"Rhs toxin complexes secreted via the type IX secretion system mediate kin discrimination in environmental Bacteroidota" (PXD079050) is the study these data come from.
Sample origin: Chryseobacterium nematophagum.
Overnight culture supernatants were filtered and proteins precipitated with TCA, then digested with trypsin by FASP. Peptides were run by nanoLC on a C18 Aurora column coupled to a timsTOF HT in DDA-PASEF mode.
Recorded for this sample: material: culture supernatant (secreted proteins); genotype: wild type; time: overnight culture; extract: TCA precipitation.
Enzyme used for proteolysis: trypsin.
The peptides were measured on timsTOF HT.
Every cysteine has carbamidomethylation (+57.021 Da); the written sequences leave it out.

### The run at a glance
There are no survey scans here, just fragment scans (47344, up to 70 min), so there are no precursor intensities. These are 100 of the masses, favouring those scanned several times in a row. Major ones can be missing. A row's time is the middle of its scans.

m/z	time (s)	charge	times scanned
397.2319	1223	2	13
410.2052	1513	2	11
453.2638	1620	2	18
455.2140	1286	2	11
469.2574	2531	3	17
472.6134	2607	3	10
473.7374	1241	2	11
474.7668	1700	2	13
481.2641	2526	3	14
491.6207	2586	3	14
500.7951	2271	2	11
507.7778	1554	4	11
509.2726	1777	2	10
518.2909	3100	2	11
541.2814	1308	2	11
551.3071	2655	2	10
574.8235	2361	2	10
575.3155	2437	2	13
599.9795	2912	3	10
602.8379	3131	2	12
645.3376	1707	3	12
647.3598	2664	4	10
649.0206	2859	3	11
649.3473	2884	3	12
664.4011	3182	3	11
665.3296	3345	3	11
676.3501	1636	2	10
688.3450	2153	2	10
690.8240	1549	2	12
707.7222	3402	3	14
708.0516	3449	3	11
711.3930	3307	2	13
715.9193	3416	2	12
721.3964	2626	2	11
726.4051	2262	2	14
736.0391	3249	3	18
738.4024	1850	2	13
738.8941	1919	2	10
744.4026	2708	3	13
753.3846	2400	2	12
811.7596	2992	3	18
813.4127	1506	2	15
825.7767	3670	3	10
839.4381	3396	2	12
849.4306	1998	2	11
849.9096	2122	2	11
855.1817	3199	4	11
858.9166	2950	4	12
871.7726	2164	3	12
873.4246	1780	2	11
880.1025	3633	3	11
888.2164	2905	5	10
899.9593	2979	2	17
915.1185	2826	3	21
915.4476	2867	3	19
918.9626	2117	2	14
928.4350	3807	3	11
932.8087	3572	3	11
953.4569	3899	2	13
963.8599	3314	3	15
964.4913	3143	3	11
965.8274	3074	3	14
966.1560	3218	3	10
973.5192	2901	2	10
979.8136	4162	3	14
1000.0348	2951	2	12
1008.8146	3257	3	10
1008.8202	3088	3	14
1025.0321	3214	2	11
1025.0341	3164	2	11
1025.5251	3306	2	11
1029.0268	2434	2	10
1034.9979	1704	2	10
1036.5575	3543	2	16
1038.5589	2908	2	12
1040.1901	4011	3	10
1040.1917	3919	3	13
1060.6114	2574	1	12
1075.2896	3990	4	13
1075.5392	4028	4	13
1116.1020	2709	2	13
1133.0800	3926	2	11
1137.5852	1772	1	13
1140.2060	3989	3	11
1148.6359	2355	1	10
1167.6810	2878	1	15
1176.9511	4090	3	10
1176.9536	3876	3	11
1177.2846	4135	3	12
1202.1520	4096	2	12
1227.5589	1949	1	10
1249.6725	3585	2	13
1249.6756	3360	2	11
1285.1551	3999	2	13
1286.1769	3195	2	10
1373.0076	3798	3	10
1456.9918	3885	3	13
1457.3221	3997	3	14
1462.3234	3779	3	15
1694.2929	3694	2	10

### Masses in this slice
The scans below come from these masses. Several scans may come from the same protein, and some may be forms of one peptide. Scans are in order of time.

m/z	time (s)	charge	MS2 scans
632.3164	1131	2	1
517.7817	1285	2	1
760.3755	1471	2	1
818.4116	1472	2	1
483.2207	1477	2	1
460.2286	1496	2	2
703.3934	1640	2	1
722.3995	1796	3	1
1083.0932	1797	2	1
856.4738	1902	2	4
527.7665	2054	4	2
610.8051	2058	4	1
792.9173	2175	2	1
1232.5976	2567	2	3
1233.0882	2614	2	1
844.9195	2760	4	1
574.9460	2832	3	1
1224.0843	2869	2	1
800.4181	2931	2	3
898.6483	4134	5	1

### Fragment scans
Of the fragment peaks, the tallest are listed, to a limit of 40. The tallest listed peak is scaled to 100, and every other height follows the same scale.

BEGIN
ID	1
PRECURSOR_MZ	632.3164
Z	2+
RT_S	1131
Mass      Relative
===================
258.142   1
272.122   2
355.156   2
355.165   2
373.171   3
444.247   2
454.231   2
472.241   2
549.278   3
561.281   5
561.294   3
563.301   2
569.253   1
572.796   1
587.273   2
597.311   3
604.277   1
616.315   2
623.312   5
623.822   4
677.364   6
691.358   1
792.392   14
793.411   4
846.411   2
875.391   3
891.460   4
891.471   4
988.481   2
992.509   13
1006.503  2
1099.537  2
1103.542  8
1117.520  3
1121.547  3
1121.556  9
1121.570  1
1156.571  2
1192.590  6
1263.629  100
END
Fragment ions:
1263.629  precursor
792.392  y6
992.509  y8
1103.542  y9-H2O
677.364  y5
1192.590  y10
561.281  y9^2+
623.312  precursor-H2O^2+
891.460  y7
1121.547  y9
373.171  b4
875.391  b8
1117.520  b10
549.278  y4
988.481  b9
272.122  b3
454.231  b5-H2O
444.247  a5
472.241  b5
355.165  b4-H2O
587.273  b6
569.253  b6-H2O
258.142  y2-H2O
Peptide call: AAETVDKCIEK
Assignment confidence: 99%

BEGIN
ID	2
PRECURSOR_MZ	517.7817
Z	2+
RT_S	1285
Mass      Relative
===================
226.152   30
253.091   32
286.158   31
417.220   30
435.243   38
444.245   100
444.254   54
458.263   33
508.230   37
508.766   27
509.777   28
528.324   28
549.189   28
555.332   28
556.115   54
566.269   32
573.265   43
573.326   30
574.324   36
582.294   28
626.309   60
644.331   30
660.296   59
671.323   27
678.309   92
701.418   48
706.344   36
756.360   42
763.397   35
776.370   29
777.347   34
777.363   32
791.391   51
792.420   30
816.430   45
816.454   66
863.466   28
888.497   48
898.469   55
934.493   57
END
Fragment ions:
444.245  y8^2+
678.309  b6
816.454  y7
660.296  b6-H2O
791.391  b7
701.418  y6
573.265  b5-H2O
435.243  y8-H2O^2+
763.397  a7
458.263  internal-KESL
573.326  y5
Peptide call: FADKESLPK
Assignment confidence: 99%

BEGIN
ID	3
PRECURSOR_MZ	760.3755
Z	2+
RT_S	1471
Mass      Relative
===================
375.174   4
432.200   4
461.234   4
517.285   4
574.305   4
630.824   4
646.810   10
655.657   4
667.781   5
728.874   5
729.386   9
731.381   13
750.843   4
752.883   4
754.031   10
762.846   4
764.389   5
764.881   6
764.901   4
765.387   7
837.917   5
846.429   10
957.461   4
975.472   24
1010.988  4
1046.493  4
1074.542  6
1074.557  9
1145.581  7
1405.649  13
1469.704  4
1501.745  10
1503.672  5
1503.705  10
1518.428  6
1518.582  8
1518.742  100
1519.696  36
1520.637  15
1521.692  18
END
Fragment ions:
975.472  y9
646.810  y12^2+
846.429  y8
1145.581  y11
1074.542  y10
461.234  y4
957.461  y9-H2O
375.174  b3
Peptide call: LNM(ox)AVENGTLGQEK
Assignment confidence: 90%

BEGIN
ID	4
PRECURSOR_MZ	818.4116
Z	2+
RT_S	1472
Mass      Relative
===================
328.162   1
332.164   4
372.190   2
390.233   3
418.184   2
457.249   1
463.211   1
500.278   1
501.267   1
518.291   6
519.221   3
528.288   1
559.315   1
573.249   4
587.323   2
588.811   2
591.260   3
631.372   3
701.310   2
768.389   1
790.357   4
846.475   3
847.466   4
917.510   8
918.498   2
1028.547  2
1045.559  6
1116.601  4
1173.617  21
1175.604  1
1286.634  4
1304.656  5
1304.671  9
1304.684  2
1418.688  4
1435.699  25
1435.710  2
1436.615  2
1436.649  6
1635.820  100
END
Fragment ions:
1635.820  precursor
1435.699  y13
1173.617  y11
917.510  y8
518.291  y4
1045.559  y9
1304.656  y12
1116.601  y10
332.164  b3
790.357  b8
1286.634  y12-H2O
573.249  b6-H2O
1418.688  y13-NH3
631.372  y5
390.233  y3
846.475  y7
591.260  b6
701.310  b7-H2O
372.190  internal-QKD
1028.547  y9-NH3
501.267  y4-NH3
328.162  internal-GAQA
500.278  y4-H2O
Peptide call: TVMMGAQASQIQKDK
Assignment confidence: 99%

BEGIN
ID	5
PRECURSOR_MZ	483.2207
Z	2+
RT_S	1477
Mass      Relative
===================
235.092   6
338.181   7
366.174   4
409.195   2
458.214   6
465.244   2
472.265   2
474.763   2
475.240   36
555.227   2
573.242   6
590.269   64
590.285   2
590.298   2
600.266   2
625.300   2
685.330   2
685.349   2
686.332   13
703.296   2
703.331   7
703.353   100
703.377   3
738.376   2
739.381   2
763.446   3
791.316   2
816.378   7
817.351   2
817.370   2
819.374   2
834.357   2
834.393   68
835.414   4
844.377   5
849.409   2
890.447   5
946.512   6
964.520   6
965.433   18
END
Fragment ions:
703.353  y5
834.393  y6
590.269  y4
475.240  y3
965.433  precursor
686.332  y5-NH3
816.378  y6-H2O
338.181  y2
458.214  y3-NH3
235.092  a2
573.242  y4-NH3
366.174  internal-LDH
791.316  b6
685.349  y5-H2O
817.370  y6-NH3
Peptide call: MMLDHYR
Assignment confidence: 99%

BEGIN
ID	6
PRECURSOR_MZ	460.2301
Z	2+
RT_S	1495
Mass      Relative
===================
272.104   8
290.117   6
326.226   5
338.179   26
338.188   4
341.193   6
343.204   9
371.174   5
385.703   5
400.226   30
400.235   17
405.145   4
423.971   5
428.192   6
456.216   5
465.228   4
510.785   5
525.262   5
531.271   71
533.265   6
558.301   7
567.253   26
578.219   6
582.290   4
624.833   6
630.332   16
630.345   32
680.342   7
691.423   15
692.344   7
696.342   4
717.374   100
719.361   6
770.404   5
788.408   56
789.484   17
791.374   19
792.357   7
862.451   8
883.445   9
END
Fragment ions:
717.374  y7
531.271  y5
788.408  y8
630.345  y6
400.226  y4
343.204  y3
272.104  b3-H2O
290.117  b3
371.174  b4-H2O
770.404  y8-H2O
385.703  y8-H2O^2+
Peptide call: MASVMGAPR
Assignment confidence: 99%

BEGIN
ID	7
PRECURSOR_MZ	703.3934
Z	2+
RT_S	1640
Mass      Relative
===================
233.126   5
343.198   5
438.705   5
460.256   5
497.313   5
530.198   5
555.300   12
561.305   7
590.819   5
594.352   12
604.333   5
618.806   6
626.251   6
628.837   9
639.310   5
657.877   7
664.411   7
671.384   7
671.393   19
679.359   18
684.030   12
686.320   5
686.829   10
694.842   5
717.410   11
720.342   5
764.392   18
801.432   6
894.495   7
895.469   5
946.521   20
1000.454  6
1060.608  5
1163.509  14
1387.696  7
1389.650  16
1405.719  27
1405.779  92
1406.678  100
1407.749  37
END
Fragment ions:
946.521  y9
671.393  precursor-CH4SO^2+
594.352  y11^2+
717.410  y7
561.305  b5
604.333  y6
460.256  b4
Peptide call: AM(ox)KLTQLTVADAK
Assignment confidence: 90%

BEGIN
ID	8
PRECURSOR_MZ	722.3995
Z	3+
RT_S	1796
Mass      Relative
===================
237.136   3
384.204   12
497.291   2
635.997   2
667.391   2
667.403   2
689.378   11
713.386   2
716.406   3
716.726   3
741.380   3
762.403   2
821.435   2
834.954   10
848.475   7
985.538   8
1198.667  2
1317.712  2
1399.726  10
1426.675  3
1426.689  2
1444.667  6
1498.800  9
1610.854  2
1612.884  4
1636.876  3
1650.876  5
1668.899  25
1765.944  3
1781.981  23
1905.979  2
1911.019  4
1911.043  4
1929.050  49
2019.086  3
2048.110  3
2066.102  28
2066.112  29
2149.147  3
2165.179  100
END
Fragment ions:
2165.179  precursor
1929.050  y18
2066.102  y19
1668.899  y16
1781.981  y17
384.204  b3
689.378  y19^3+
834.954  y16^2+
1399.726  y13
1498.800  y14
985.538  y8
848.475  y7
1650.876  y16-H2O
1911.043  y18-H2O
1636.876  b16-H2O
716.726  precursor-NH3^3+
741.380  y14-NH3^2+
237.136  b2
2019.086  b19
2048.110  y19-H2O
1905.979  b18
497.291  b4
1317.712  b13
762.403  b15-H2O^2+
667.391  b6
Peptide call: VHFIGLVSNGGVHSHINHLK
Assignment confidence: 99%

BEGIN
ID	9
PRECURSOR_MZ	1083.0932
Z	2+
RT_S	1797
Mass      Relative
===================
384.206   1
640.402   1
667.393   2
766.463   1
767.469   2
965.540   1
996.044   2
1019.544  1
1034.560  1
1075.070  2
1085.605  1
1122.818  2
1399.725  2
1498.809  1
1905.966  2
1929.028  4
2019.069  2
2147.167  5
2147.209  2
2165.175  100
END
The same neutral mass as scan 8, at another charge and at about the same time. The peaks in common include that scan's b3, b6, b18, b19, y13, y14 and y18.
Fragment ions:
2165.175  precursor
1929.028  y18
667.393  b6
1399.725  y13
2019.069  b19
1905.966  b18
766.463  b7
1498.809  y14
384.206  b3
Peptide call: VHFIGLVSNGGVHSHINHLK
Assignment confidence: 90%

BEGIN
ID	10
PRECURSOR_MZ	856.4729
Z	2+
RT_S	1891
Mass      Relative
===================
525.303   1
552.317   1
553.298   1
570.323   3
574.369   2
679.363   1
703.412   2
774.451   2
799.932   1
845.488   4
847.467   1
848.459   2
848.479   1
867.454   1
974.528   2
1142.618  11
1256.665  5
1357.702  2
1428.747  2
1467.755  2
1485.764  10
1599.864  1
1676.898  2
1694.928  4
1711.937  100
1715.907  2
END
Fragment ions:
1711.937  precursor
1142.618  y11
1485.764  y15
1256.665  y12
845.488  y8
570.323  b6
1357.702  y13
774.451  y7
574.369  y5
1467.755  y15-H2O
1428.747  y14
974.528  y9
703.412  y6
552.317  b6-H2O
679.363  y13^2+
799.932  y16^2+
847.467  precursor-H2O^2+
867.454  b9
553.298  b6-NH3
Peptide call: LIGATNPAEAAEGTIRK
Assignment confidence: 99%

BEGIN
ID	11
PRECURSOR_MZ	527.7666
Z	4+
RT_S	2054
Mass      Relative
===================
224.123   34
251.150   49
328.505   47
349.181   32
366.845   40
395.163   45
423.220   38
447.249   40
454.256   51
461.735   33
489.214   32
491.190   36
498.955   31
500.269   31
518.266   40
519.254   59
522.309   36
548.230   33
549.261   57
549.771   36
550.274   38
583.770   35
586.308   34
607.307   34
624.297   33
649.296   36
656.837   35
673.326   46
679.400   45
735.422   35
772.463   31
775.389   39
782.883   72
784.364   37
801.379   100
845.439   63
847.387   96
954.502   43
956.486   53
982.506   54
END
Fragment ions:
801.379  y6
782.883  b13^2+
845.439  b7
549.261  b9^2+
982.506  b8
251.150  b2
673.326  y5
954.502  a8
423.220  b7^2+
784.364  y6-NH3
Peptide call: HLSHLAWHDPLQEAYYK
Assignment confidence: 90%

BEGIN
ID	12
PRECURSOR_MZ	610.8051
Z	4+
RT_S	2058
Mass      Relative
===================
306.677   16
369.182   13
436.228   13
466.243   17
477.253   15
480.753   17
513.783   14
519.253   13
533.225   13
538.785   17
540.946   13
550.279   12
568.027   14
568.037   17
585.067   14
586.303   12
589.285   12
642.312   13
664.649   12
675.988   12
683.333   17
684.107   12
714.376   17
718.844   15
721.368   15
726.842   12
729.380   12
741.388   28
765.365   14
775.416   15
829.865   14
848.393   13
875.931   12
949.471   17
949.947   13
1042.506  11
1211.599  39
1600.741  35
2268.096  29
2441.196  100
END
Fragment ions:
1600.741  b15
2268.096  y21
741.388  y7
683.333  y13^2+
306.677  y6^2+
477.253  y9-H2O^2+
718.844  y14^2+
765.365  b22^3+
519.253  internal-ENKF
540.946  y16^3+
726.842  b14-NH3^2+
Peptide call: TAENKFEALAAHDAMVESHGALK
Assignment confidence: 90%

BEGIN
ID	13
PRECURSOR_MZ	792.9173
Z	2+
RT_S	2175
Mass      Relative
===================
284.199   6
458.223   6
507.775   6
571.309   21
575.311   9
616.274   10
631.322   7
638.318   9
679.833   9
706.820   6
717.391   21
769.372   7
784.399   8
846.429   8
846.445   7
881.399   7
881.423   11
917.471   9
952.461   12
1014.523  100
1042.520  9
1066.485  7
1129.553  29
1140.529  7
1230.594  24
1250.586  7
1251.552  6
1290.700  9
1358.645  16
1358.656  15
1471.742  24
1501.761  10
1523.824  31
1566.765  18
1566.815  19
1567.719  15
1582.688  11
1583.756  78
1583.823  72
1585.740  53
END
Relative to scan 10, this peptide measures about 127.11 Da lighter. Shifted by that mass: scan 10's y12 to 1129.553 (y11 here), y13 to 1230.594 (y12 here), y15 to 1358.656 (y14 here).
Fragment ions:
1014.523  y10
1129.553  y11
1230.594  y12
1471.742  y15
717.391  y7
571.309  b6
1358.656  y14
679.833  y14^2+
917.471  y9
575.311  y5
784.399  precursor-NH3^2+
846.429  y8
284.199  b3
Peptide call: LIGATN(deam)PAEAAEGTIR
Assignment confidence: 99%

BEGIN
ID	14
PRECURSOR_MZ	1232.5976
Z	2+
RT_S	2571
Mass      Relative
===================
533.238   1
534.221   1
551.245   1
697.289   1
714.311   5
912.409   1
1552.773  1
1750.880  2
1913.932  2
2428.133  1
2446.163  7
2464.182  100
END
Fragment ions:
2464.182  precursor
714.311  b6
1913.932  y17
1750.880  y16
697.289  b6-NH3
551.245  b5
533.238  b5-H2O
534.221  b5-NH3
912.409  b8
1552.773  y14
Peptide call: QSATYYPTPNSNYGYGNINVLK
Assignment confidence: 60%

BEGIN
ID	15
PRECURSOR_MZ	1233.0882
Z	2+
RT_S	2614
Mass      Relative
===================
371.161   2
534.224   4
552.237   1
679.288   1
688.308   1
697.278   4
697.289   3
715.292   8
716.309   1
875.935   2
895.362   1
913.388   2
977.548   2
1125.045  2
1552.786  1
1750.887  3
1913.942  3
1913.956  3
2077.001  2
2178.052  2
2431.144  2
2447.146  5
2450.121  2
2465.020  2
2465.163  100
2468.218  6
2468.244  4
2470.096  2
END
Fragment ions:
2465.163  precursor
715.292  b6
534.224  b5-H2O
697.278  b6-H2O
1750.887  y16
1913.942  y17
977.548  y9
875.935  y16^2+
913.388  b8
2178.052  y19
1125.045  y20^2+
371.161  b4-H2O
2077.001  y18
1552.786  y14
552.237  b5
Peptide call: Q(deam)SATYYPTPNSNYGYGNINVLK
Assignment confidence: 90%

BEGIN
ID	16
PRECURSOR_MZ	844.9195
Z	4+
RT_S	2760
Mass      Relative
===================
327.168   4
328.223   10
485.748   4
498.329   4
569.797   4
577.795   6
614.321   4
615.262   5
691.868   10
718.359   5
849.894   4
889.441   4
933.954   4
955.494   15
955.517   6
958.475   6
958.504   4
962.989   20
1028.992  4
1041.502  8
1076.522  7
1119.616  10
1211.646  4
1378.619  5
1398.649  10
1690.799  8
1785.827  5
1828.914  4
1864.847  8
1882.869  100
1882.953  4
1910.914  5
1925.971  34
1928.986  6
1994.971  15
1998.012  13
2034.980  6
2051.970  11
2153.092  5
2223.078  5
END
Fragment ions:
1882.869  y19
1398.649  y14
1041.502  b10
1864.847  y19-H2O
1076.522  y22^2+
2034.980  y21-H2O
577.795  b11^2+
2223.078  y23
718.359  y7
1785.827  y18
Peptide call: FPHTTLEASGLAVGLPAGQMGNSEVGHMNLGAGR
Assignment confidence: 60%

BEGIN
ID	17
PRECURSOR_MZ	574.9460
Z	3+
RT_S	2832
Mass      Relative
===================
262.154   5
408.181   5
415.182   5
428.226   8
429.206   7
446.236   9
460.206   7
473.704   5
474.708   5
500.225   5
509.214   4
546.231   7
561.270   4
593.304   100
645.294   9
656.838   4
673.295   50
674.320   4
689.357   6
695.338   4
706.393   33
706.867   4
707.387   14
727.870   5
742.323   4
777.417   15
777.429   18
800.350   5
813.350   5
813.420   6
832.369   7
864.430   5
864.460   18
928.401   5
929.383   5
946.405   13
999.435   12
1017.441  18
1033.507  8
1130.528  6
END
Fragment ions:
593.304  y5
673.295  b6
706.393  y6
1017.441  b9
864.460  y8
777.429  y7
946.405  b8
999.435  b9-H2O
446.236  y4
428.226  y4-H2O
1033.507  y9-NH3
429.206  y4-NH3
1130.528  b10
689.357  y6-NH3
928.401  b8-H2O
473.704  b8^2+
500.225  b9-H2O^2+
Peptide call: SSDHFVWSAIFQGNK
Assignment confidence: 90%

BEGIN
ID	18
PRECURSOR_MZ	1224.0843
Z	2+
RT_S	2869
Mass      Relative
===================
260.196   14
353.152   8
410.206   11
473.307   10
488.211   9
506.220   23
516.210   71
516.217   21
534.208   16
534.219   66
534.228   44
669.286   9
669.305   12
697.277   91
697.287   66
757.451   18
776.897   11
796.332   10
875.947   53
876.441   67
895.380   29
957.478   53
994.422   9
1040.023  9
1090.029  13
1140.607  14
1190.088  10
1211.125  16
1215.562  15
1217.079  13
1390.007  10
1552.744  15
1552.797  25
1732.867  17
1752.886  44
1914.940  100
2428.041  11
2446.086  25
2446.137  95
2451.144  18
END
Relative to scan 15, the neutral mass is about 18.01 Da lighter. Recurring here: that scan's y14 and y16^2+. Shifted by that mass: scan 15's b5 to 534.219, b6 to 697.287, b8 to 895.380.
Fragment ions:
516.210  b5-H2O
876.441  y16^2+ 13C
534.219  b5
697.287  b6
957.478  y17^2+
875.947  y16^2+
895.380  b8
1552.797  y14
757.451  y7
1732.867  y16-H2O
1215.562  precursor-NH3^2+
1140.607  y10
260.196  y2
776.897  y14^2+
410.206  internal-PTPN
473.307  y4
669.286  a6
353.152  b4-H2O
Peptide call: (pyro)-QSATYYPTPNSNYGYGNINVLK
Assignment confidence: 90%

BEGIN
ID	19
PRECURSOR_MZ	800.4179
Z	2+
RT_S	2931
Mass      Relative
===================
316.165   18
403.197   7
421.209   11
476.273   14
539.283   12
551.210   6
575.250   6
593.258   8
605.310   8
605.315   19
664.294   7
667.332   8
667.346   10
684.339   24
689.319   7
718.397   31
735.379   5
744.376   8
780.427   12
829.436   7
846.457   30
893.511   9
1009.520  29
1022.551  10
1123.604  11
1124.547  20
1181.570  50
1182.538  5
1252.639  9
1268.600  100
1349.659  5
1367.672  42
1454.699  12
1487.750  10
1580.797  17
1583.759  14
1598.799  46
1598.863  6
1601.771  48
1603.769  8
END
Fragment ions:
539.283  y4
780.427  y6
1123.604  y9
667.346  y5
1022.551  y8
1252.639  y10
893.511  y7
689.319  b6-H2O
Peptide call: SFIETELLQYTQK
Assignment confidence: 90%

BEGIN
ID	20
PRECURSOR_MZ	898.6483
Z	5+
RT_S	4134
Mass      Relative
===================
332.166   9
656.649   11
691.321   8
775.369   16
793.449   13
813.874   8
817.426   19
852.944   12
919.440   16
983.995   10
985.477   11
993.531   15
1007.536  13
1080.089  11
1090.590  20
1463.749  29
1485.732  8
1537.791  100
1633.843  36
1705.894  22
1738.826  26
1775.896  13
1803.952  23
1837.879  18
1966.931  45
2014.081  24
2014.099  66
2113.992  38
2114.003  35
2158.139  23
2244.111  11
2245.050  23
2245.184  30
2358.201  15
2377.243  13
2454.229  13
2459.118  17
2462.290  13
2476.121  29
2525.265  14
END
Fragment ions:
2014.099  y18
1966.931  b16
1633.843  y14
2114.003  b17
2245.184  y21
1463.749  y12
2476.121  b21
1738.826  b14
2158.139  y20
1803.952  y16
2245.050  b18
817.426  y14^2+
1837.879  b15
2459.118  b21-NH3
919.440  b15^2+
2358.201  y22-H2O
1007.536  y18^2+
852.944  y15^2+
Peptide call: FYEVHAERPFYGELVEFMSSGPIVAAVLEKDNAVEDFRK
Assignment confidence: 90%

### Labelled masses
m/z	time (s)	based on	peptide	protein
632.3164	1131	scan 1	AAETVDKCIEK	gpmI
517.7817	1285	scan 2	FADKESLPK	Class I SAM-dependent methyltransferase (A0A3M7LFZ7)
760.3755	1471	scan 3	LNM(ox)AVENGTLGQEK	gpmI
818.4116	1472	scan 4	TVMMGAQASQIQKDK	Aldehyde dehydrogenase (A0A3M7TFH1)
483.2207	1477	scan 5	MMLDHYR	Aldehyde dehydrogenase (A0A3M7TFH1)
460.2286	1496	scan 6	MASVMGAPR	Serine protease (A0A3M7LCP5)
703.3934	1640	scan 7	AM(ox)KLTQLTVADAK	ndk
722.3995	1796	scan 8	VHFIGLVSNGGVHSHINHLK	gpmI
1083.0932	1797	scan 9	VHFIGLVSNGGVHSHINHLK	gpmI
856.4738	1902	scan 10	LIGATNPAEAAEGTIRK	ndk
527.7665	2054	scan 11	HLSHLAWHDPLQEAYYK	OmpA family protein (A0A3M7L582)
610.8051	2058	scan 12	TAENKFEALAAHDAMVESHGALK	fumC
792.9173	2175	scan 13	LIGATN(deam)PAEAAEGTIR	ndk
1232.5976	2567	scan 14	QSATYYPTPNSNYGYGNINVLK (uncertain)	Serine protease (A0A3M7LCP5), if the peptide is right
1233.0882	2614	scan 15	Q(deam)SATYYPTPNSNYGYGNINVLK	Serine protease (A0A3M7LCP5)
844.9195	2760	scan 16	FPHTTLEASGLAVGLPAGQMGNSEVGHMNLGAGR (uncertain)	gpmI, if the peptide is right
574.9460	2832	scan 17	SSDHFVWSAIFQGNK	Serine protease (A0A3M7LCP5)
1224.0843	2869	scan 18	(pyro)-QSATYYPTPNSNYGYGNINVLK	Serine protease (A0A3M7LCP5)
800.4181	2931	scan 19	SFIETELLQYTQK	Diphosphomevalonate decarboxylase (A0A3M7TEF9)
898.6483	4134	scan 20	FYEVHAERPFYGELVEFMSSGPIVAAVLEKDNAVEDFRK	ndk

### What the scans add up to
- Scans 1, 3, 8 and 9: 3 peptides of 2,3-bisphosphoglycerate-independent phosphoglycerate mutase (gpmI, A0A3M7LCH8). These scans cover residues 81-94, 110-129 and 419-429 of its 513 residues. Scan 16 may belong here too.
- Scans 4 and 5: 2 peptides of Aldehyde dehydrogenase (D1631_07805, A0A3M7TFH1). These scans cover residues 340-354 and 486-492 of its 509 residues.
- Scans 6, 15, 17 and 18: 3 peptides of Serine protease (D1632_04990, A0A3M7LCP5). These scans cover residues 62-76, 277-285 and 474-495 of its 498 residues. Scan 14 may belong here too.
- Scans 7, 10, 13 and 20: 4 peptides of Nucleoside diphosphate kinase (ndk, A0A3M7LCC5). These scans cover residues 35-47 and 49-104 of its 138 residues.